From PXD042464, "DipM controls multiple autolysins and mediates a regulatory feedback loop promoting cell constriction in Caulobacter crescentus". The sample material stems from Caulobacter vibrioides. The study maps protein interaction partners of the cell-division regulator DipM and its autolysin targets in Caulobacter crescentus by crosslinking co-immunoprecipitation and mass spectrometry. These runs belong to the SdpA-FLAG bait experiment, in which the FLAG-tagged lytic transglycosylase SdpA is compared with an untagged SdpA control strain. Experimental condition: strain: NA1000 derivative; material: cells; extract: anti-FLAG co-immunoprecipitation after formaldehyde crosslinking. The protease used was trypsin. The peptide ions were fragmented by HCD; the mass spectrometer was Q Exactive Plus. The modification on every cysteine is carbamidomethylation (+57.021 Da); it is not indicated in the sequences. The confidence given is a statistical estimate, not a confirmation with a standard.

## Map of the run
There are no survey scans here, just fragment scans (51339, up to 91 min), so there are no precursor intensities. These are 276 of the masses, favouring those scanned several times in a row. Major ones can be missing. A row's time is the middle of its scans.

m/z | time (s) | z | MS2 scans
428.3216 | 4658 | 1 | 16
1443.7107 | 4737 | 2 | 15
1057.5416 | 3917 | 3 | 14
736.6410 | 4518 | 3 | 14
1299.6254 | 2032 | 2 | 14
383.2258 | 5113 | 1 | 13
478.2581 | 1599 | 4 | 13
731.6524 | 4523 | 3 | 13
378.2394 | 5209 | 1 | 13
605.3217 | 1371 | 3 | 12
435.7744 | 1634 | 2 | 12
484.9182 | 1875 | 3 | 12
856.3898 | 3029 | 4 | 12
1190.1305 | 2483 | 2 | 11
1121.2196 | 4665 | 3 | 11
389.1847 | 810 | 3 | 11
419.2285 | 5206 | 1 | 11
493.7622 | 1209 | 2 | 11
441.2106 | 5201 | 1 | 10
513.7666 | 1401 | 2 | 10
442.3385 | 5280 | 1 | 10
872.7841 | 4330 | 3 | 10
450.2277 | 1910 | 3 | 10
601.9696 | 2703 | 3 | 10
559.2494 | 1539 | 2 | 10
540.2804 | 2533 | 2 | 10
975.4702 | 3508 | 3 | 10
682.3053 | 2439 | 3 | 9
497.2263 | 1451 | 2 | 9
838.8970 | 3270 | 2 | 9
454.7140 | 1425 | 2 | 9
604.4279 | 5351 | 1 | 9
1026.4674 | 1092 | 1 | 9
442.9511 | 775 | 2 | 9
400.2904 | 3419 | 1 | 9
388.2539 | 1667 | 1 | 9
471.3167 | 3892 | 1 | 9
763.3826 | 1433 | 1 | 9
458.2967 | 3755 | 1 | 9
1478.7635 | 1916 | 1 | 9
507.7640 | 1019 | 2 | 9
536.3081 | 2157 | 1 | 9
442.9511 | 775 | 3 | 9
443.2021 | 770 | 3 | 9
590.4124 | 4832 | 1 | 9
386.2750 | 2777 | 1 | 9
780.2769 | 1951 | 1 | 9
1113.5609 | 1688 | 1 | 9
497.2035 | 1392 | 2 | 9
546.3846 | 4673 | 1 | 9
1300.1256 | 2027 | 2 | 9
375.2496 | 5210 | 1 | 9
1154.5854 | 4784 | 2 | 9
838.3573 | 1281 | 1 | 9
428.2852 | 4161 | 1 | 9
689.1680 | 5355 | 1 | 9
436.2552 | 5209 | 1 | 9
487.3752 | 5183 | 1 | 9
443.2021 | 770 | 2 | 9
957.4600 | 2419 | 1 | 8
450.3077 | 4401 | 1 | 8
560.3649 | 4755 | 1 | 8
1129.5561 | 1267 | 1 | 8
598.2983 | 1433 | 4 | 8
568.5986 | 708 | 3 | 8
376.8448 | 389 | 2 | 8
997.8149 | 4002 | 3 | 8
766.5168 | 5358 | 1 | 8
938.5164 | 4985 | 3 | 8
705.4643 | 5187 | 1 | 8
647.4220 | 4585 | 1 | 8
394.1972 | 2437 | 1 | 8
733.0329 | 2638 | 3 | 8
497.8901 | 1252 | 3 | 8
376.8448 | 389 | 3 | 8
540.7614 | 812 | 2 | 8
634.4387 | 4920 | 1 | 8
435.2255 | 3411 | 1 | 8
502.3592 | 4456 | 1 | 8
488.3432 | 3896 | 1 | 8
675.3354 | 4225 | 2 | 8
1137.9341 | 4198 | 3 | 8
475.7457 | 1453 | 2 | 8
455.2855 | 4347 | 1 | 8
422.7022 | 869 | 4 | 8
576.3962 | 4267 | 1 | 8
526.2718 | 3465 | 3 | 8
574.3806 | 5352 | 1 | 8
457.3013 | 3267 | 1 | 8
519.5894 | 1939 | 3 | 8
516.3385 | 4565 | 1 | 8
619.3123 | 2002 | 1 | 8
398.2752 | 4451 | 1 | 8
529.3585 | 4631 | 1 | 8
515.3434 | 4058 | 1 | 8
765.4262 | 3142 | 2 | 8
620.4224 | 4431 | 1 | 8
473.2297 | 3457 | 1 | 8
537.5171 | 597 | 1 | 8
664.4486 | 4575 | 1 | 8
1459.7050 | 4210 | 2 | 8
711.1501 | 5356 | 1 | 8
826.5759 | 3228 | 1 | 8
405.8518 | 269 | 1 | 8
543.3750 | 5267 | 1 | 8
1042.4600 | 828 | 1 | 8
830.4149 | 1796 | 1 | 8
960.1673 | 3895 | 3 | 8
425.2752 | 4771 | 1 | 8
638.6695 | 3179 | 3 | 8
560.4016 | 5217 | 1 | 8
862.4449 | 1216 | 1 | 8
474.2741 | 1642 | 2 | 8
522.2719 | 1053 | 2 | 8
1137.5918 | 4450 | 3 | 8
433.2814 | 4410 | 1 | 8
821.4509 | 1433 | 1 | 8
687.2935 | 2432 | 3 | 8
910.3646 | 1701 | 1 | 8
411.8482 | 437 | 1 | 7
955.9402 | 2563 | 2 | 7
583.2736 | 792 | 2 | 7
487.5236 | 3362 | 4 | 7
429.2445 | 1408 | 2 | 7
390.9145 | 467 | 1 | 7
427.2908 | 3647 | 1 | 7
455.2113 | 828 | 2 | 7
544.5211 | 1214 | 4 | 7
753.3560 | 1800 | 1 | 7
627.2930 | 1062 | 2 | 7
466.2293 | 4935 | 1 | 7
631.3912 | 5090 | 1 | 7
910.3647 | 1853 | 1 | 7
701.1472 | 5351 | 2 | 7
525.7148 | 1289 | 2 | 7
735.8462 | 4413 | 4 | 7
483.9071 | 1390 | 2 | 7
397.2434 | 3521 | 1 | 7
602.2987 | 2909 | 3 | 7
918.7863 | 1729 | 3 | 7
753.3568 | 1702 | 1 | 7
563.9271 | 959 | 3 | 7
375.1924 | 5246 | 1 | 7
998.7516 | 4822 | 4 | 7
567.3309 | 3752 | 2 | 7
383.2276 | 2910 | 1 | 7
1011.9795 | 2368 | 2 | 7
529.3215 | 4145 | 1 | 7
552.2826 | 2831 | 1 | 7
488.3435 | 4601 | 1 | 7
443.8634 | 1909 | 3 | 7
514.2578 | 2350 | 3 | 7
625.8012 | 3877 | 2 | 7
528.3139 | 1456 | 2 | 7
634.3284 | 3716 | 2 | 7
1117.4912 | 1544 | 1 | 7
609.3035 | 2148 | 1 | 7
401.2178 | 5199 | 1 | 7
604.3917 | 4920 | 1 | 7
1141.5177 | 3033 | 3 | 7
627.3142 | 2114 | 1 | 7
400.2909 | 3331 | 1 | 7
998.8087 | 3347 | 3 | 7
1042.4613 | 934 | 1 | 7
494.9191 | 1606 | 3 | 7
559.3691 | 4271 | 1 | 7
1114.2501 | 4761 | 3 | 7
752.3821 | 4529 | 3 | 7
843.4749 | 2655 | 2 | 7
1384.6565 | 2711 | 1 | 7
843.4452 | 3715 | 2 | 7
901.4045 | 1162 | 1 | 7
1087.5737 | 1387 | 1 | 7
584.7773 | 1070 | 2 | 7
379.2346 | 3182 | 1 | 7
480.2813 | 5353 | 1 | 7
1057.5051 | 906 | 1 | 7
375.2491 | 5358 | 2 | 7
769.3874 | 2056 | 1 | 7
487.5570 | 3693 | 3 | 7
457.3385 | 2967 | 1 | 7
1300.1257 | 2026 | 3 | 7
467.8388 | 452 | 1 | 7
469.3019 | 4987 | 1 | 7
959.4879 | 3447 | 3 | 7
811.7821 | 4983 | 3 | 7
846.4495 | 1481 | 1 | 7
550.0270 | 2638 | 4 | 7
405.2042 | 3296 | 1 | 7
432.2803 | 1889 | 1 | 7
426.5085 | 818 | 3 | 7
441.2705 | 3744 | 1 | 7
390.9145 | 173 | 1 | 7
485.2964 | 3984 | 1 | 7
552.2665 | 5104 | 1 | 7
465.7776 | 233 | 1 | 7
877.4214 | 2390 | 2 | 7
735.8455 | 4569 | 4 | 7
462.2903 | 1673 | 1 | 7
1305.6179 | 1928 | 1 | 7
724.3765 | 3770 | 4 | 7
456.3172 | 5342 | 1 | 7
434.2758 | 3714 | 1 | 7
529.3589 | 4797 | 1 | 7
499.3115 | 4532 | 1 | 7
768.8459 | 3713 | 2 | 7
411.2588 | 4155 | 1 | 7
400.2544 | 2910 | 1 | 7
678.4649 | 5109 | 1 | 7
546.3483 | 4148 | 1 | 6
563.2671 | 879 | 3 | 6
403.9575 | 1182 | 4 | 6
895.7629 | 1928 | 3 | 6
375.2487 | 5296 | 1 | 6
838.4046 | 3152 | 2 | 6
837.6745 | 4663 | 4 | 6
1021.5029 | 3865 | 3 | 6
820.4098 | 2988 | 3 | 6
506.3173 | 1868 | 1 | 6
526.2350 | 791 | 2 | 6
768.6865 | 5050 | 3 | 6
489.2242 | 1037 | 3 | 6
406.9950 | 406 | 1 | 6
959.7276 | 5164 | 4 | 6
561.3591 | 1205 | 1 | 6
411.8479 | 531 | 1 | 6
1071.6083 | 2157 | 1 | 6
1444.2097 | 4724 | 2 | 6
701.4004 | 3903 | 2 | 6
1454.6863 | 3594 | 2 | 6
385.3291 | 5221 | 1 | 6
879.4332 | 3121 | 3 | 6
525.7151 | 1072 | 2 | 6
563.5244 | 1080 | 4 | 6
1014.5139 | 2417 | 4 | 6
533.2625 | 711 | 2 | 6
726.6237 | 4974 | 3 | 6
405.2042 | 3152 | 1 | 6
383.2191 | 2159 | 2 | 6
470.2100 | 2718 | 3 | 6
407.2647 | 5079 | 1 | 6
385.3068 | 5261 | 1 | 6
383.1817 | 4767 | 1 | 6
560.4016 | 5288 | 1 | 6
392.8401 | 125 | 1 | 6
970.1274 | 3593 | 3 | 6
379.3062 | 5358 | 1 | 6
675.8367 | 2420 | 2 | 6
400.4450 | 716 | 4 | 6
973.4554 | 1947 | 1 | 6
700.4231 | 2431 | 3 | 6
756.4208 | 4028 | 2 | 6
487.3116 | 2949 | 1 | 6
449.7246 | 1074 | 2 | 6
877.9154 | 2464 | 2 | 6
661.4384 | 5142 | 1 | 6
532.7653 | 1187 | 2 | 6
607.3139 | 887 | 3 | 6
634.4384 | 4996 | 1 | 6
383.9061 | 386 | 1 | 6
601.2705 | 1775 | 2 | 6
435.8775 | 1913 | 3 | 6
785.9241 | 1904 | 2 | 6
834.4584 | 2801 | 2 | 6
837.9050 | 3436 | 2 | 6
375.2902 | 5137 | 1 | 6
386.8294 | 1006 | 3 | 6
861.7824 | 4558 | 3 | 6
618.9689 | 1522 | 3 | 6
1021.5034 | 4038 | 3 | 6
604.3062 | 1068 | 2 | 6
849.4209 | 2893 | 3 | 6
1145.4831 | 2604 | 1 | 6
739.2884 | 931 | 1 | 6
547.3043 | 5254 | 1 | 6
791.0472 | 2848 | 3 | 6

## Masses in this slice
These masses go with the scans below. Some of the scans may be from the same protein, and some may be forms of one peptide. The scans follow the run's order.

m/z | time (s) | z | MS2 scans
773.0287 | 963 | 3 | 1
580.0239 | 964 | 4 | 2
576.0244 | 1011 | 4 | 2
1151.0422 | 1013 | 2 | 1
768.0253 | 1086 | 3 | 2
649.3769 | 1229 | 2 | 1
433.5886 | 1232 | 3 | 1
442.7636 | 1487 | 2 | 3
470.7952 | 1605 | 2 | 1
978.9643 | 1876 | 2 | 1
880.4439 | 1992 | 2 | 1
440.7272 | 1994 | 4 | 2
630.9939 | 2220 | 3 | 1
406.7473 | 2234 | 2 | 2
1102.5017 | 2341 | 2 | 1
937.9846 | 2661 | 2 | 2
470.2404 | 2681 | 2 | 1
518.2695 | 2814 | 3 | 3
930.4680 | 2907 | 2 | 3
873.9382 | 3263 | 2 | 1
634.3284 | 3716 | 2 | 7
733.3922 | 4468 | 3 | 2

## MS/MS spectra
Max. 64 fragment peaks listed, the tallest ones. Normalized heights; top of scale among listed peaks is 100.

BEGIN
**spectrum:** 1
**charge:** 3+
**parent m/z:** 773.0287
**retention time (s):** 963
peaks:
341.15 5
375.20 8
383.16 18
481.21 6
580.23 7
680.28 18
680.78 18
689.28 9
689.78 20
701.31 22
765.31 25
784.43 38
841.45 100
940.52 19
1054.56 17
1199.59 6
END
Matches:
1. HM[Oxidation]TGHGQPENGTNVGPAQIAER	very likely, 90%
Protein: beta-glucosidase (CCNA_03149, A0A0H3CBJ4)
Peak identities:
375.20 → y3
784.43 → y7
841.45 → y8
940.52 → y9
1054.56 → y10
580.23 → b5
765.31 → b7
383.16 → b7^2+
689.28 → b13^2+
701.31 → b7-CH4SO
680.28 → b13-H2O^2+
341.15 → int. PEN
680.78 → b13-H2O^2+ 13C

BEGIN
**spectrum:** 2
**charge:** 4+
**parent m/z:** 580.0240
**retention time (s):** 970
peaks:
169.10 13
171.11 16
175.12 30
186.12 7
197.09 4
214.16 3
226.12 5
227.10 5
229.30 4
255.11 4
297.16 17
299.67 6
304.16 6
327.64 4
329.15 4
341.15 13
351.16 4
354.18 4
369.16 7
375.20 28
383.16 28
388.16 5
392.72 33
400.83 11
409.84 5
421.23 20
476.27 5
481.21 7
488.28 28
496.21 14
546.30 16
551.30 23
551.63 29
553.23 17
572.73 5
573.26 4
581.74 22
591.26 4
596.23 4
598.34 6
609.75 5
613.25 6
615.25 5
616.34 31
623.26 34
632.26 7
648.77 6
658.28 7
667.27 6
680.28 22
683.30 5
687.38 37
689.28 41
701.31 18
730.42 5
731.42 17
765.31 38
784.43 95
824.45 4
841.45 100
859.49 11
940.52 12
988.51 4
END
The same neutral mass as scan 1, at another charge and at about the same time. The peaks in common include scan 1's b7, b7^2+, b13^2+, y3, y7, y8 and y9.
Matches:
1. HM[Oxidation]TGHGQPENGTNVGPAQIAER	near certain, 99%
Protein: beta-glucosidase (CCNA_03149, A0A0H3CBJ4)
Peak identities:
175.12 → y1
304.16 → y2
375.20 → y3
488.28 → y4
616.34 → y5
687.38 → y6
784.43 → y7
392.72 → y7^2+
841.45 → y8
421.23 → y8^2+
940.52 → y9
765.31 → b7
383.16 → b7^2+
496.21 → b9^2+
553.23 → b10^2+
581.74 → b11^2+
388.16 → b11^3+
632.26 → b12^2+
689.28 → b13^2+
598.34 → y5-H2O
299.67 → y5-H2O^2+
573.26 → b6-CH4SO
701.31 → b7-CH4SO
572.73 → b11-H2O^2+
623.26 → b12-H2O^2+
680.28 → b13-H2O^2+
169.10 → int. PA
226.12 → int. QP
227.10 → int. PE
297.16 → int. PAQ
341.15 → int. PEN
354.18 → int. GPAQ
613.25 → int. PENGTN

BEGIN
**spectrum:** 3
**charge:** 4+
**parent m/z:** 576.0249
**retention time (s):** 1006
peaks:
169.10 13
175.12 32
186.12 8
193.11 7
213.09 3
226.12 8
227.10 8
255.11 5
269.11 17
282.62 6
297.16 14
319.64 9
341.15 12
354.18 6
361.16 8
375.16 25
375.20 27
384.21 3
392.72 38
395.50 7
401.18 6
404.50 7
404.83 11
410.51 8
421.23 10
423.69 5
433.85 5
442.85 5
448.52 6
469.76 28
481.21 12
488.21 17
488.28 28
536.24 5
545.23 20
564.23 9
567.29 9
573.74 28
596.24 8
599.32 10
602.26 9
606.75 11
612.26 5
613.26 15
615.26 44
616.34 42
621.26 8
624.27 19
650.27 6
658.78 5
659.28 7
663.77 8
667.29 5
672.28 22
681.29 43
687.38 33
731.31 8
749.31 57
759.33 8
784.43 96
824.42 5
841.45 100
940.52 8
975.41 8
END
Compared with scan 1, the neutral mass is about 15.99 Da lighter. The peaks in common include that scan's y3, y7, y8 and y9. Shifted by that mass, divided by the ion's charge: that scan's b5 to 564.23, b7 to 749.31, b7^2+ to 375.16, b13^2+ to 681.29.
Matches:
1. HMTGHGQPENGTNVGPAQIAER	near certain, 99%
Protein: beta-glucosidase (CCNA_03149, A0A0H3CBJ4)
Peak identities:
175.12 → y1
375.20 → y3
488.28 → y4
616.34 → y5
687.38 → y6
784.43 → y7
392.72 → y7^2+
841.45 → y8
421.23 → y8^2+
940.52 → y9
269.11 → b2
564.23 → b5
282.62 → b5^2+
621.26 → b6
749.31 → b7
375.16 → b7^2+
423.69 → b8^2+
975.41 → b9
488.21 → b9^2+
545.23 → b10^2+
573.74 → b11^2+
624.27 → b12^2+
681.29 → b13^2+
759.33 → b15^2+
384.21 → y7-NH3^2+
824.42 → y8-NH3
731.31 → b7-H2O
615.26 → b12-H2O^2+
672.28 → b13-H2O^2+
169.10 → int. PA
226.12 → int. QP
227.10 → int. PE
297.16 → int. PAQ
341.15 → int. PEN
354.18 → int. GPAQ
613.26 → int. PENGTN

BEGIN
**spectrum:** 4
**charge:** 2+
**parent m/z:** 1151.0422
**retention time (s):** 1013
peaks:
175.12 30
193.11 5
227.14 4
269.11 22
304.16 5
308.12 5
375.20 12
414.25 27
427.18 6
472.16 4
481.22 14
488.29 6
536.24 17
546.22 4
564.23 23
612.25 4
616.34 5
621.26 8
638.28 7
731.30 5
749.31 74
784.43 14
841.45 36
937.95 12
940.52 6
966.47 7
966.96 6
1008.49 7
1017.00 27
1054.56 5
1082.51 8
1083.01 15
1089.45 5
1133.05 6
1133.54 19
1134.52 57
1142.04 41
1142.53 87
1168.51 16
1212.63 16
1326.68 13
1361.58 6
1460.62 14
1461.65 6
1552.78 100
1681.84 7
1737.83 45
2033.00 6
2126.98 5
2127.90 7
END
The same neutral mass as scan 3, in a different charge state and at about the same time. The peaks in common include that scan's b7, y1, y3, y4, y5, y7, y8 and y9.
Matches:
1. HMTGHGQPENGTNVGPAQIAER	near certain, 99%
Protein: beta-glucosidase (CCNA_03149, A0A0H3CBJ4)
Peak identities:
175.12 → y1
304.16 → y2
375.20 → y3
488.29 → y4
616.34 → y5
784.43 → y7
841.45 → y8
940.52 → y9
1054.56 → y10
1212.63 → y12
1326.68 → y13
1552.78 → y15
1737.83 → y17
937.95 → y18^2+
966.47 → y19^2+
2033.00 → y20
1017.00 → y20^2+
1082.51 → y21^2+
269.11 → b2
427.18 → b4
564.23 → b5
621.26 → b6
749.31 → b7
1089.45 → b10
1361.58 → b13
1460.62 → b14
2126.98 → b21
1008.49 → y20-NH3^2+
546.22 → b5-H2O
731.30 → b7-H2O
536.24 → a5
1142.04 → parent-H2O^2+
1142.53 → parent-NH3^2+
1083.01 → y21^2+ 13C

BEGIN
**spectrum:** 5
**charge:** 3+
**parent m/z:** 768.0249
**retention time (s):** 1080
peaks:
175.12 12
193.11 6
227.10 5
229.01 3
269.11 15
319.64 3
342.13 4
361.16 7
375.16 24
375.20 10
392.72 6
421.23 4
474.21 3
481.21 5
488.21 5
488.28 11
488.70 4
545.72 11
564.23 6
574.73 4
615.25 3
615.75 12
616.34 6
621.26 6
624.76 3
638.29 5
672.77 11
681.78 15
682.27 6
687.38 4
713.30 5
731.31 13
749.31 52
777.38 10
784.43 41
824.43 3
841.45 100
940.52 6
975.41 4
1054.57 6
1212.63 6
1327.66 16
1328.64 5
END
Relative to scan 3, the neutral mass is about 0.98 Da heavier. Recurring here: scan 3's y4, y5, y6, y7, y7^2+, y8, y8^2+ and y9. Shifted by that mass, divided by the ion's charge: scan 3's b10^2+ to 545.72, b12^2+ to 624.76, b13^2+ to 681.78.
Matches:
1. HMTGHGQPEN[Deamidated]GTNVGPAQIAER	near certain, 99%
Protein: beta-glucosidase (CCNA_03149, A0A0H3CBJ4)
Peak identities:
175.12 → y1
375.20 → y3
488.28 → y4
616.34 → y5
687.38 → y6
784.43 → y7
392.72 → y7^2+
841.45 → y8
421.23 → y8^2+
940.52 → y9
1054.57 → y10
1212.63 → y12
1327.66 → y13
777.38 → y15^2+
269.11 → b2
564.23 → b5
621.26 → b6
749.31 → b7
375.16 → b7^2+
975.41 → b9
488.21 → b9^2+
545.72 → b10^2+
624.76 → b12^2+
681.78 → b13^2+
731.31 → b14^2+
824.43 → y8-NH3
615.75 → b12-H2O^2+
672.77 → b13-H2O^2+
227.10 → int. PE
342.13 → int. PEN[Deamidated]

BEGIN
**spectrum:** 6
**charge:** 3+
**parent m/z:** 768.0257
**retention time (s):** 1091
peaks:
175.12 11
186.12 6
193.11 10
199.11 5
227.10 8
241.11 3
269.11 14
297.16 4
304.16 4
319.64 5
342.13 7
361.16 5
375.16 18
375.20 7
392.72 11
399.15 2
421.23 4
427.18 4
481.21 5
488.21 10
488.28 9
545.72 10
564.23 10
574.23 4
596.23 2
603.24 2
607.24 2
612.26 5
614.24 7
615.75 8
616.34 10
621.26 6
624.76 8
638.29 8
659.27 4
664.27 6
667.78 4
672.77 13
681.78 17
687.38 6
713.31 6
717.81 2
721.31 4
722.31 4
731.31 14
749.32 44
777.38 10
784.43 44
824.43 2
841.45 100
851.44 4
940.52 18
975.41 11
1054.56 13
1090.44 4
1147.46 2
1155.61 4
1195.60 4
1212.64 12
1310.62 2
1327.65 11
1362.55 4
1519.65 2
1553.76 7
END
The same precursor as scan 5 and at about the same time. The peaks in common include that scan's y7^2+, y8, y8^2+, y9, y10, y12, y13 and y15^2+.
Matches:
1. HMTGHGQPEN[Deamidated]GTNVGPAQIAER	near certain, 99%
Protein: beta-glucosidase (CCNA_03149, A0A0H3CBJ4)
Peak identities:
175.12 → y1
304.16 → y2
375.20 → y3
488.28 → y4
616.34 → y5
687.38 → y6
784.43 → y7
392.72 → y7^2+
841.45 → y8
421.23 → y8^2+
940.52 → y9
1054.56 → y10
1155.61 → y11
1212.64 → y12
1327.65 → y13
1553.76 → y15
777.38 → y15^2+
269.11 → b2
427.18 → b4
564.23 → b5
621.26 → b6
749.32 → b7
375.16 → b7^2+
975.41 → b9
488.21 → b9^2+
1090.44 → b10
545.72 → b10^2+
1147.46 → b11
574.23 → b11^2+
624.76 → b12^2+
1362.55 → b13
681.78 → b13^2+
731.31 → b14^2+
824.43 → y8-NH3
1195.60 → y12-NH3
1310.62 → y13-NH3
603.24 → b6-H2O
615.75 → b12-H2O^2+
672.77 → b13-H2O^2+
722.31 → b14-H2O^2+
241.11 → a2
721.31 → a7
199.11 → int. PE-CO
227.10 → int. PE
297.16 → int. PAQ
342.13 → int. PEN[Deamidated]
399.15 → int. PEN[Deamidated]G
614.24 → int. PEN[Deamidated]GTN

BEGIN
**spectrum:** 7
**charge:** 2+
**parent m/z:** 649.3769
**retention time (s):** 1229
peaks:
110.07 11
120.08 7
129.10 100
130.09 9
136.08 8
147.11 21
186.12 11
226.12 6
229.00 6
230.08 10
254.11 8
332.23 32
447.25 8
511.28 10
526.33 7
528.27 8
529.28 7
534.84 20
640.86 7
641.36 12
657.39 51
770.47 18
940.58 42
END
Matches:
1. NDKGLLPLDGKK	near certain, 99%
Protein: beta-glucosidase (CCNA_03149, A0A0H3CBJ4)
Peak identities:
147.11 → y1
332.23 → y3
447.25 → y4
657.39 → y6
770.47 → y7
940.58 → y9
534.84 → y10^2+
230.08 → b2
528.27 → b5
641.36 → b6
129.10 → y1-H2O
130.09 → y1-NH3
526.33 → y10-NH3^2+
640.86 → parent-NH3^2+
186.12 → int. KG

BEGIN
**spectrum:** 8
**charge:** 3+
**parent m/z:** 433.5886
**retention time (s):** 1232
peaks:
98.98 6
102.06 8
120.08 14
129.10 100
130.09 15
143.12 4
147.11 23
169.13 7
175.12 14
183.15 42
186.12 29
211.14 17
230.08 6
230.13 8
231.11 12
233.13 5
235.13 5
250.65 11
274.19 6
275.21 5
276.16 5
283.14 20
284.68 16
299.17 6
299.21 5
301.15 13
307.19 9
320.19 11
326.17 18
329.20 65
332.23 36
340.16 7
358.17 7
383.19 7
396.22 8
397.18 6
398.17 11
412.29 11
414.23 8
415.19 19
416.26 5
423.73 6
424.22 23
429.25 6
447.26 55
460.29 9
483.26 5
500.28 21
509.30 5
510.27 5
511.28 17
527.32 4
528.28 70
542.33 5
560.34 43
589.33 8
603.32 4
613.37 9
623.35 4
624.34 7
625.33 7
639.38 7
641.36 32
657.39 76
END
Matches:
1. NDKGLLPLDGKK as its M+1 isotope	near certain, 99%
Protein: beta-glucosidase (CCNA_03149, A0A0H3CBJ4)
Peak identities:
147.11 → y1
275.21 → y2
332.23 → y3
447.26 → y4
560.34 → y5
657.39 → y6
329.20 → y6^2+
230.08 → b2
358.17 → b3
415.19 → b4
528.28 → b5
641.36 → b6
129.10 → y1-H2O
130.09 → y1-NH3
429.25 → y4-H2O
542.33 → y5-H2O
639.38 → y6-H2O
320.19 → y6-H2O^2+
340.16 → b3-H2O
397.18 → b4-H2O
398.17 → b4-NH3
510.27 → b5-H2O
623.35 → b6-H2O
624.34 → b6-NH3
500.28 → a5
613.37 → a6
183.15 → int. LP-CO
186.12 → int. KG
211.14 → int. LP
299.21 → int. KGL
301.15 → int. DKG
326.17 → int. PLD
383.19 → int. PLDG
412.29 → int. KGLL
414.23 → int. DKGL
511.28 → int. PLDGK

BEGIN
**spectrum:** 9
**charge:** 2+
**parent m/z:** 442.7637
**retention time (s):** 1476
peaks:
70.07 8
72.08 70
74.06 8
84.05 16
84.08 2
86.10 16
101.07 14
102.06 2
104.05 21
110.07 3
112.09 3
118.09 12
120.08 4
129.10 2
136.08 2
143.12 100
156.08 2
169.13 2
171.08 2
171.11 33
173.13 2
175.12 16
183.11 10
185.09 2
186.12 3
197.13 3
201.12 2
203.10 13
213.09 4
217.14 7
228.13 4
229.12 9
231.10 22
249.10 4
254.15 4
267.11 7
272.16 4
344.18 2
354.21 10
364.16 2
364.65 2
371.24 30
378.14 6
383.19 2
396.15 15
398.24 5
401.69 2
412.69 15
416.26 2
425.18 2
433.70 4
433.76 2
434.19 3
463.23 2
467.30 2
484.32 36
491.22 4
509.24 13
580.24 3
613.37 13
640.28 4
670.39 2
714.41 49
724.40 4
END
Matches:
1. AVTELPVR	near certain, 99%
Protein: beta-glucosidase (CCNA_03149, A0A0H3CBJ4)
Peak identities:
175.12 → y1
371.24 → y3
484.32 → y4
613.37 → y5
714.41 → y6
171.11 → b2
272.16 → b3
354.21 → y3-NH3
467.30 → y4-NH3
398.24 → y7-H2O^2+
254.15 → b3-H2O
383.19 → b4-H2O
143.12 → a2
433.76 → parent-H2O^2+
169.13 → int. PV-CO
173.13 → int. VT-CO
183.11 → int. VT-H2O
197.13 → int. PV
201.12 → int. VT
203.10 → int. TE-CO
213.09 → int. TE-H2O
231.10 → int. TE
344.18 → int. TEL
70.07 → imm. P
72.08 → imm. V
74.06 → imm. T
84.05 → imm. E-H2O
86.10 → imm. L/I
102.06 → imm. E
112.09 → imm. R-NH3

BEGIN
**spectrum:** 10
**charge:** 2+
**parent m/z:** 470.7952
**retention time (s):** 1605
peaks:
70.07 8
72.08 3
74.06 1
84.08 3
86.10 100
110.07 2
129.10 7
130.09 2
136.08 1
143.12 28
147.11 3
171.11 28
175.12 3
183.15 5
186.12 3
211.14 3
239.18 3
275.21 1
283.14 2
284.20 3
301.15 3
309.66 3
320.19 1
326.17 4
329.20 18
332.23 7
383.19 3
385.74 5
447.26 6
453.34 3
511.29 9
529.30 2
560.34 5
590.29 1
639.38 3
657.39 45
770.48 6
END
Relative to scan 7, the neutral mass is about 357.16 Da lighter. Shared peaks include scan 7's y1, y3, y4, y6 and y7. Shifted by that mass: scan 7's b5 to 171.11 (b2 here), b6 to 284.20 (b3 here).
Matches:
1. GLLPLDGKK	near certain, 99%
Protein: beta-glucosidase (CCNA_03149, A0A0H3CBJ4)
Peak identities:
147.11 → y1
275.21 → y2
332.23 → y3
447.26 → y4
560.34 → y5
657.39 → y6
329.20 → y6^2+
770.48 → y7
385.74 → y7^2+
171.11 → b2
284.20 → b3
129.10 → y1-H2O
130.09 → y1-NH3
639.38 → y6-H2O
320.19 → y6-H2O^2+
143.12 → a2
183.15 → int. LP-CO
186.12 → int. GK
211.14 → int. LP
301.15 → int. DGK
326.17 → int. PLD
383.19 → int. PLDG
511.29 → int. PLDGK
70.07 → imm. P
84.08 → imm. K-NH3
86.10 → imm. L/I

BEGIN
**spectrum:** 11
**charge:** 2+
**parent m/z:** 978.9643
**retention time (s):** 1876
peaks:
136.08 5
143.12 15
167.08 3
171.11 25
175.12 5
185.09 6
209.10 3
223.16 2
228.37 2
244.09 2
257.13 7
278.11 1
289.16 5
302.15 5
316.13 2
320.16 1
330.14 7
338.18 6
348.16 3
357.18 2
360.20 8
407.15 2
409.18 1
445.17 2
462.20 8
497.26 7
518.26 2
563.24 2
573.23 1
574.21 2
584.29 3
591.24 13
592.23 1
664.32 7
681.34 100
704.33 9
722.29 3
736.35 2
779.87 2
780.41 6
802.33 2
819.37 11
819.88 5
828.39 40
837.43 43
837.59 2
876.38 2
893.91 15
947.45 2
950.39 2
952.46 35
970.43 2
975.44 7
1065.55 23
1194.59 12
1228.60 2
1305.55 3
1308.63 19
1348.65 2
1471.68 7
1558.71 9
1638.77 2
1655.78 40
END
Matches:
1. AVMPSYNEIDGVPSHANR	near certain, 99%
Protein: beta-glucosidase (CCNA_03149, A0A0H3CBJ4)
Peak identities:
175.12 → y1
289.16 → y2
360.20 → y3
497.26 → y4
584.29 → y5
681.34 → y6
780.41 → y7
837.43 → y8
952.46 → y9
1065.55 → y10
1194.59 → y11
1308.63 → y12
1471.68 → y13
736.35 → y13^2+
1558.71 → y14
779.87 → y14^2+
1655.78 → y15
828.39 → y15^2+
893.91 → y16^2+
171.11 → b2
302.15 → b3
664.32 → y6-NH3
1638.77 → y15-NH3
819.88 → y15-NH3^2+
143.12 → a2
167.08 → int. PS-H2O
185.09 → int. PS
209.10 → int. HA
244.09 → int. NE
278.11 → int. YN
316.13 → int. MPS
330.14 → int. PSY-H2O
348.16 → int. PSY
357.18 → int. NEI
407.15 → int. YNE
462.20 → int. PSYN
591.24 → int. PSYNE
704.33 → int. PSYNEI
136.08 → imm. Y

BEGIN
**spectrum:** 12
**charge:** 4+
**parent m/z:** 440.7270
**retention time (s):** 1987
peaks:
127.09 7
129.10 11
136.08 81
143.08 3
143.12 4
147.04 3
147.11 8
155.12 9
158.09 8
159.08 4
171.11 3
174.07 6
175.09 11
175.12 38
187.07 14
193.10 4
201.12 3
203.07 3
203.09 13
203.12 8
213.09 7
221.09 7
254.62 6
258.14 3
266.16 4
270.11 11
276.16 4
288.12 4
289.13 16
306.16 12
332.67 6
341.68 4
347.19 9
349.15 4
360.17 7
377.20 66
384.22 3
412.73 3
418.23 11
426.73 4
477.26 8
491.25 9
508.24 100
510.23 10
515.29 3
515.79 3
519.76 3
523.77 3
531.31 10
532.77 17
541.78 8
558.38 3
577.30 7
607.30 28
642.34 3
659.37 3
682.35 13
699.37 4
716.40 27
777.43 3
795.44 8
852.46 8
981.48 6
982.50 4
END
Matches:
1. HKLTSDLGETAVMAMR	near certain, 99%
Protein: beta-glucosidase (CCNA_03149, A0A0H3CBJ4)
Peak identities:
175.12 → y1
306.16 → y2
377.20 → y3
508.24 → y4
254.62 → y4^2+
607.30 → y5
266.16 → b2
127.09 → b3^3+
682.35 → b6
341.68 → b6^2+
795.44 → b7
852.46 → b8
426.73 → b8^2+
491.25 → b9^2+
541.78 → b10^2+
577.30 → b11^2+
158.09 → y1-NH3
289.13 → y2-NH3
360.17 → y3-NH3
332.67 → b6-H2O^2+
777.43 → b7-H2O
532.77 → b10-H2O^2+
143.12 → int. LG-CO
159.08 → int. GE-CO
171.11 → int. LG
175.09 → int. MA-CO
187.07 → int. GE
203.07 → int. SD
203.09 → int. MA
270.11 → int. GET-H2O
288.12 → int. GET

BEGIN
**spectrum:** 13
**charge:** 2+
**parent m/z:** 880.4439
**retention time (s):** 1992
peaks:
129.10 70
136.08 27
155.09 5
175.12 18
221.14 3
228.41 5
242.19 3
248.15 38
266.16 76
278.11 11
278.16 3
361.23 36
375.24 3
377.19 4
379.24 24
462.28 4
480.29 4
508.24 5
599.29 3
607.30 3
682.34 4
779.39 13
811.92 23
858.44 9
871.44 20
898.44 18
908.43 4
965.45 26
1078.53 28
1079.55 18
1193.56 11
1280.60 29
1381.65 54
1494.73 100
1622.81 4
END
The same neutral mass as scan 12, in a different charge state and at about the same time. Shared peaks include scan 12's b2, b6, y1, y3, y4 and y5.
Matches:
1. HKLTSDLGETAVMAMR	near certain, 99%
Protein: beta-glucosidase (CCNA_03149, A0A0H3CBJ4)
Peak identities:
175.12 → y1
377.19 → y3
508.24 → y4
607.30 → y5
779.39 → y7
908.43 → y8
965.45 → y9
1078.53 → y10
1193.56 → y11
1280.60 → y12
1381.65 → y13
1494.73 → y14
1622.81 → y15
811.92 → y15^2+
266.16 → b2
379.24 → b3
480.29 → b4
682.34 → b6
248.15 → b2-H2O
361.23 → b3-H2O
462.28 → b4-H2O
871.44 → parent-H2O^2+
242.19 → int. KL

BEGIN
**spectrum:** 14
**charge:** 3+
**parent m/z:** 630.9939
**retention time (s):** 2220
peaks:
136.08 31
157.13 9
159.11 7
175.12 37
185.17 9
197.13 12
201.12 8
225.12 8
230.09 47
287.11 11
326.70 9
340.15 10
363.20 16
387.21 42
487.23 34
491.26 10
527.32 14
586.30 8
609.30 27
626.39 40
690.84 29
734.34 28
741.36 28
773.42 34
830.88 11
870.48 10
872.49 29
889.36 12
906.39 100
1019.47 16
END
Matches:
1. KADIVVM[Oxidation]VLGDNEQTSR	near certain, 99%
Protein: beta-glucosidase (CCNA_03149, A0A0H3CBJ4)
Peak identities:
175.12 → y1
363.20 → y3
491.26 → y4
734.34 → y6
906.39 → y8
1019.47 → y9
527.32 → b5
626.39 → b6
773.42 → b7
387.21 → b7^2+
872.49 → b8
889.36 → y8-NH3

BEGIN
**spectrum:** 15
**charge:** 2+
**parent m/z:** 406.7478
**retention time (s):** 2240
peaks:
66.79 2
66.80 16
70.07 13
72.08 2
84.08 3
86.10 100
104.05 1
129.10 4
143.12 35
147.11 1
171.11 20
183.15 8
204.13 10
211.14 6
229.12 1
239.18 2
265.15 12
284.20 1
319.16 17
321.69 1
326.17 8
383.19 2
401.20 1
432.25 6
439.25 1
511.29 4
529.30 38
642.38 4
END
Against scan 10, this peptide measures about 128.09 Da lighter. Shared peaks include that scan's b2, b3 and y1. Shifted by that mass, divided by the ion's charge: that scan's y3 to 204.13 (y2 here), y4 to 319.16 (y3 here), y5 to 432.25 (y4 here), y6 to 529.30 (y5 here), y6^2+ to 265.15 (y5^2+ here).
Matches:
1. GLLPLDGK	near certain, 99%
Protein: beta-glucosidase (CCNA_03149, A0A0H3CBJ4)
Peak identities:
147.11 → y1
204.13 → y2
319.16 → y3
432.25 → y4
529.30 → y5
265.15 → y5^2+
642.38 → y6
321.69 → y6^2+
171.11 → b2
284.20 → b3
129.10 → y1-H2O
511.29 → y5-H2O
143.12 → a2
183.15 → int. LP-CO
211.14 → int. LP
229.12 → int. LD
326.17 → int. PLD
383.19 → int. PLDG
70.07 → imm. P
84.08 → imm. K-NH3
86.10 → imm. L/I

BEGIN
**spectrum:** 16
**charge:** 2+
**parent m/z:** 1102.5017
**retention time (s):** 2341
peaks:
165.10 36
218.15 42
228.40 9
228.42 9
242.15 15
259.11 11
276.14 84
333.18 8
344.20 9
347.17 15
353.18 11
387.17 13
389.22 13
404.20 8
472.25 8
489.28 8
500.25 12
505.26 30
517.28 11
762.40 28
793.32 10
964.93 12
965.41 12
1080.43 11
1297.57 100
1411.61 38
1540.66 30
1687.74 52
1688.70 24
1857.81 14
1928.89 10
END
Matches:
1. FQAGLFENPYCDEKTADAK	near certain, 99%
Protein: beta-glucosidase (CCNA_03149, A0A0H3CBJ4)
Peak identities:
218.15 → y2
333.18 → y3
505.26 → y5
762.40 → y7
1297.57 → y11
1411.61 → y12
1540.66 → y13
1687.74 → y14
1857.81 → y16
1928.89 → y17
964.93 → y17^2+
276.14 → b2
347.17 → b3
404.20 → b4
517.28 → b5
259.11 → b2-NH3
387.17 → b4-NH3
500.25 → b5-NH3
242.15 → int. AGL
389.22 → int. AGLF
793.32 → int. PYCDEK

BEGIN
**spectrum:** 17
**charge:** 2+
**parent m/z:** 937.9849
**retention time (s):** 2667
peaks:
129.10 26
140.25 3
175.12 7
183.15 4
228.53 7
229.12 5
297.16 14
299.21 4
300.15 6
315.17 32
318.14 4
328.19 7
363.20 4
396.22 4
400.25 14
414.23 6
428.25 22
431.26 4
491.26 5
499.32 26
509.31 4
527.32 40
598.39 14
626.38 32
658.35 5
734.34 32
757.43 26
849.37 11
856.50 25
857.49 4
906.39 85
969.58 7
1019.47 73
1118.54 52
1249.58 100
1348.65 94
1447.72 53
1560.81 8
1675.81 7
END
Relative to scan 14, the neutral mass is about 16.00 Da lighter. Recurring here: scan 14's b5, b6, y1, y3, y4, y6, y8 and y9. Moved by the same mass: scan 14's b7 to 757.43, b8 to 856.50.
Matches:
1. KADIVVMVLGDNEQTSR	near certain, 99%
Protein: beta-glucosidase (CCNA_03149, A0A0H3CBJ4)
Peak identities:
175.12 → y1
363.20 → y3
491.26 → y4
734.34 → y6
849.37 → y7
906.39 → y8
1019.47 → y9
1118.54 → y10
1249.58 → y11
1348.65 → y12
1447.72 → y13
1560.81 → y14
1675.81 → y15
315.17 → b3
428.25 → b4
527.32 → b5
626.38 → b6
757.43 → b7
856.50 → b8
969.58 → b9
297.16 → b3-H2O
509.31 → b5-H2O
400.25 → a4
499.32 → a5
598.39 → a6
229.12 → int. DI
300.15 → int. ADI
328.19 → int. DIV

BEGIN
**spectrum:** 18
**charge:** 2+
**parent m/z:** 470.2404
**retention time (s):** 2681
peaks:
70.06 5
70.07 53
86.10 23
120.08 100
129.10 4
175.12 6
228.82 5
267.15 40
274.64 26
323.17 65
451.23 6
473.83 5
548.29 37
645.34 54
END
Matches:
1. FFPPFER	near certain, 98%
Protein: beta-glucosidase (CCNA_03149, A0A0H3CBJ4)
Peak identities:
175.12 → y1
451.23 → y3
548.29 → y4
274.64 → y4^2+
645.34 → y5
323.17 → y5^2+
267.15 → a2
70.07 → imm. P
120.08 → imm. F

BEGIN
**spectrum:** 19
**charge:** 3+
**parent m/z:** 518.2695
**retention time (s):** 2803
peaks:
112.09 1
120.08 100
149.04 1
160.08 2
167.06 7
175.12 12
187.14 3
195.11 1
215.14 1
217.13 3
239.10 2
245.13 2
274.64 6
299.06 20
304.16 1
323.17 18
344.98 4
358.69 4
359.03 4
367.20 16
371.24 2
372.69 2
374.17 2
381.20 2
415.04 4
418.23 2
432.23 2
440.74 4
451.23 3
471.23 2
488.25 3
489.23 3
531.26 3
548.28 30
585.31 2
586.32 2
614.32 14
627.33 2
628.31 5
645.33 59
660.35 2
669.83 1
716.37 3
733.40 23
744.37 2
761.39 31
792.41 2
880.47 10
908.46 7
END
Compared with scan 18, the neutral mass is about 613.32 Da heavier. Shared peaks include that scan's y1, y3, y4, y4^2+, y5 and y5^2+.
Matches:
1. TLRENFFPPFER	near certain, 99%
Protein: beta-glucosidase (CCNA_03149, A0A0H3CBJ4)
Peak identities:
175.12 → y1
304.16 → y2
451.23 → y3
548.28 → y4
274.64 → y4^2+
645.33 → y5
323.17 → y5^2+
792.41 → y6
669.83 → y10^2+
215.14 → b2
371.24 → b3
614.32 → b5
761.39 → b6
381.20 → b6^2+
908.46 → b7
531.26 → y4-NH3
627.33 → y5-H2O
628.31 → y5-NH3
744.37 → b6-NH3
372.69 → b6-NH3^2+
187.14 → a2
733.40 → a6
880.47 → a7
195.11 → int. PP
217.13 → int. FP-CO
245.13 → int. FP
374.17 → int. PFE
471.23 → int. PPFE
112.09 → imm. R-NH3
120.08 → imm. F

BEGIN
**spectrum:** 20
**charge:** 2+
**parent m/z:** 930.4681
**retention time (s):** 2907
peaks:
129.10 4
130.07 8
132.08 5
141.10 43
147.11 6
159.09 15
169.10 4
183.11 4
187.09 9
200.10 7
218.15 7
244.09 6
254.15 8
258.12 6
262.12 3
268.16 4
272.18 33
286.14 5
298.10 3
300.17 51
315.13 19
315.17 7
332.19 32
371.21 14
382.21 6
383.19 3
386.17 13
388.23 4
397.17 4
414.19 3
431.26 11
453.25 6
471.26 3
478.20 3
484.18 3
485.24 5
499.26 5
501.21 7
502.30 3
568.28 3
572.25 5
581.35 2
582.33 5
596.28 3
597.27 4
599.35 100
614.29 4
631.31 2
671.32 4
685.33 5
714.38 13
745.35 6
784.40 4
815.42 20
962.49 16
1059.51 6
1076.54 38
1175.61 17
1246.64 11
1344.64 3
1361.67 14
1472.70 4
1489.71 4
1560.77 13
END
Matches:
1. IWAQDAVNFTDPAVNAK	near certain, 99%
Protein: beta-glucosidase (CCNA_03149, A0A0H3CBJ4)
Peak identities:
147.11 → y1
218.15 → y2
332.19 → y3
431.26 → y4
502.30 → y5
599.35 → y6
714.38 → y7
815.42 → y8
962.49 → y9
1076.54 → y10
1175.61 → y11
1246.64 → y12
1361.67 → y13
1489.71 → y14
1560.77 → y15
300.17 → b2
371.21 → b3
614.29 → b5
685.33 → b6
784.40 → b7
129.10 → y1-H2O
315.17 → y3-NH3
582.33 → y6-NH3
1059.51 → y10-NH3
1344.64 → y13-NH3
1472.70 → y14-NH3
596.28 → b5-H2O
597.27 → b5-NH3
272.18 → a2
141.10 → int. PA-CO
169.10 → int. PA
200.10 → int. AQ
244.09 → int. QD
258.12 → int. WA
262.12 → int. NF
268.16 → int. PAV
286.14 → int. DAV
315.13 → int. AQD
382.21 → int. PAVN
383.19 → int. DPAV
453.25 → int. PAVNA
478.20 → int. NFTD
501.21 → int. WAQD
159.09 → imm. W

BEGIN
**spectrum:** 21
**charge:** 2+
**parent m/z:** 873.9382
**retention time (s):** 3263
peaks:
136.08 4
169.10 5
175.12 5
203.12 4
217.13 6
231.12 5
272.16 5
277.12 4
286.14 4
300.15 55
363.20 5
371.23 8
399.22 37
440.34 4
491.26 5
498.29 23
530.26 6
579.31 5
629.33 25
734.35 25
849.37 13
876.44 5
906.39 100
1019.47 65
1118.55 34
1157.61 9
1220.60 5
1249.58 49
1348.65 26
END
Relative to scan 17, the neutral mass is about 128.09 Da lighter. The peaks in common include that scan's y4, y6, y7, y8, y9, y10, y11 and y12. Shifted by that mass: scan 17's b4 to 300.15 (b3 here), b5 to 399.22 (b4 here), b6 to 498.29 (b5 here), b7 to 629.33 (b6 here).
Matches:
1. ADIVVMVLGDNEQTSR	near certain, 99%
Protein: beta-glucosidase (CCNA_03149, A0A0H3CBJ4)
Peak identities:
175.12 → y1
363.20 → y3
491.26 → y4
734.35 → y6
849.37 → y7
906.39 → y8
1019.47 → y9
1118.55 → y10
1249.58 → y11
1348.65 → y12
300.15 → b3
399.22 → b4
498.29 → b5
629.33 → b6
272.16 → a3
371.23 → a4
203.12 → int. VM-CO
231.12 → int. VM
286.14 → int. LGD

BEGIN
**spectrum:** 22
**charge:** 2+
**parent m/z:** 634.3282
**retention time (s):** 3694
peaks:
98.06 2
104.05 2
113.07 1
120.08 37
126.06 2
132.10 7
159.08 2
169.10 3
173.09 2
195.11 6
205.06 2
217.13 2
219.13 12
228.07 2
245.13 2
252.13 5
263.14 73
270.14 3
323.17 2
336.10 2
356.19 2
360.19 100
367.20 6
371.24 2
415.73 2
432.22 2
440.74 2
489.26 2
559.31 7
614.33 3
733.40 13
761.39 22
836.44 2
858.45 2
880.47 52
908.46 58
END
Against scan 19, this peptide measures about 285.14 Da lighter. Shared peaks include scan 19's b3, b5, b6 and b7. Moved by the same mass: scan 19's y4 to 263.14 (y2 here), y5 to 360.19 (y3 here).
Matches:
1. TLRENFFPPF	near certain, 99%
Protein: beta-glucosidase (CCNA_03149, A0A0H3CBJ4)
Peak identities:
263.14 → y2
360.19 → y3
371.24 → b3
614.33 → b5
761.39 → b6
908.46 → b7
245.13 → y2-H2O
733.40 → a6
880.47 → a7
195.11 → int. PP
120.08 → imm. F

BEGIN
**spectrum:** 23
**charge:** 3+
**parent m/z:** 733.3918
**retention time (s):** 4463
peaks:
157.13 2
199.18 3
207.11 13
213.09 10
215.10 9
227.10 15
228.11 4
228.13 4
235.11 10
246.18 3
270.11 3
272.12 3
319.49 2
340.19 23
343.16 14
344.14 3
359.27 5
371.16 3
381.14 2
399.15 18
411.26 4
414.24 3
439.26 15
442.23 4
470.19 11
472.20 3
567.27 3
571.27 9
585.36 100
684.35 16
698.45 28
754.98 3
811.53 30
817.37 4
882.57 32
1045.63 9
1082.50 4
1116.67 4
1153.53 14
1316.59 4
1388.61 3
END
Matches:
1. AGVDVELPDGEAYALIPELVK	near certain, 99%
Protein: beta-glucosidase (CCNA_03149, A0A0H3CBJ4)
Peak identities:
246.18 → y2
359.27 → y3
585.36 → y5
698.45 → y6
811.53 → y7
882.57 → y8
1045.63 → y9
1116.67 → y10
228.13 → b3
343.16 → b4
442.23 → b5
571.27 → b6
684.35 → b7
1082.50 → b11
1153.53 → b12
1316.59 → b13
414.24 → a5
207.11 → int. AY-CO
213.09 → int. PD
215.10 → int. VD
227.10 → int. PE
235.11 → int. AY
270.11 → int. PDG
272.12 → int. GVD
340.19 → int. ELP
344.14 → int. DVE
399.15 → int. PDGE
439.26 → int. VELP
470.19 → int. PDGEA

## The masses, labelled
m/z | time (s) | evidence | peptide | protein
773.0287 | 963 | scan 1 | HM[Oxidation]TGHGQPENGTNVGPAQIAER | beta-glucosidase (A0A0H3CBJ4)
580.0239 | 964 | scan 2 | HM[Oxidation]TGHGQPENGTNVGPAQIAER | beta-glucosidase (A0A0H3CBJ4)
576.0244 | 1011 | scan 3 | HMTGHGQPENGTNVGPAQIAER | beta-glucosidase (A0A0H3CBJ4)
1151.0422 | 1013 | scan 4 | HMTGHGQPENGTNVGPAQIAER | beta-glucosidase (A0A0H3CBJ4)
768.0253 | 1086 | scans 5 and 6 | HMTGHGQPEN[Deamidated]GTNVGPAQIAER | beta-glucosidase (A0A0H3CBJ4)
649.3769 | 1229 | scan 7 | NDKGLLPLDGKK | beta-glucosidase (A0A0H3CBJ4)
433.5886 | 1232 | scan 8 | NDKGLLPLDGKK as its M+1 isotope | beta-glucosidase (A0A0H3CBJ4)
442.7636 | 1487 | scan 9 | AVTELPVR | beta-glucosidase (A0A0H3CBJ4)
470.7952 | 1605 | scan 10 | GLLPLDGKK | beta-glucosidase (A0A0H3CBJ4)
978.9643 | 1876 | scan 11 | AVMPSYNEIDGVPSHANR | beta-glucosidase (A0A0H3CBJ4)
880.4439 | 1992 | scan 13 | HKLTSDLGETAVMAMR | beta-glucosidase (A0A0H3CBJ4)
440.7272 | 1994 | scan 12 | HKLTSDLGETAVMAMR | beta-glucosidase (A0A0H3CBJ4)
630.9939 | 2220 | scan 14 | KADIVVM[Oxidation]VLGDNEQTSR | beta-glucosidase (A0A0H3CBJ4)
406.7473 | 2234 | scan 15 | GLLPLDGK | beta-glucosidase (A0A0H3CBJ4)
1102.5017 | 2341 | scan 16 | FQAGLFENPYCDEKTADAK | beta-glucosidase (A0A0H3CBJ4)
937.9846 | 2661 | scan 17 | KADIVVMVLGDNEQTSR | beta-glucosidase (A0A0H3CBJ4)
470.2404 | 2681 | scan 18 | FFPPFER | beta-glucosidase (A0A0H3CBJ4)
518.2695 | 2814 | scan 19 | TLRENFFPPFER | beta-glucosidase (A0A0H3CBJ4)
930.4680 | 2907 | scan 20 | IWAQDAVNFTDPAVNAK | beta-glucosidase (A0A0H3CBJ4)
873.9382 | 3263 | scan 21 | ADIVVMVLGDNEQTSR | beta-glucosidase (A0A0H3CBJ4)
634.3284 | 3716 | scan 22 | TLRENFFPPF | beta-glucosidase (A0A0H3CBJ4)
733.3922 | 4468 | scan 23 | AGVDVELPDGEAYALIPELVK | beta-glucosidase (A0A0H3CBJ4)

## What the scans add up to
- Scans 1, 2, 3, 4, 5, 6, 7, 8, 9, 10, 11, 12, 13, 14, 15, 16, 17, 18, 19, 20, 21, 22 and 23: 15 peptides of beta-glucosidase (CCNA_03149, A0A0H3CBJ4). These scans cover residues 264-323, 354-390, 411-429, 452-463, 520-536 and 547-563 of its 806 residues.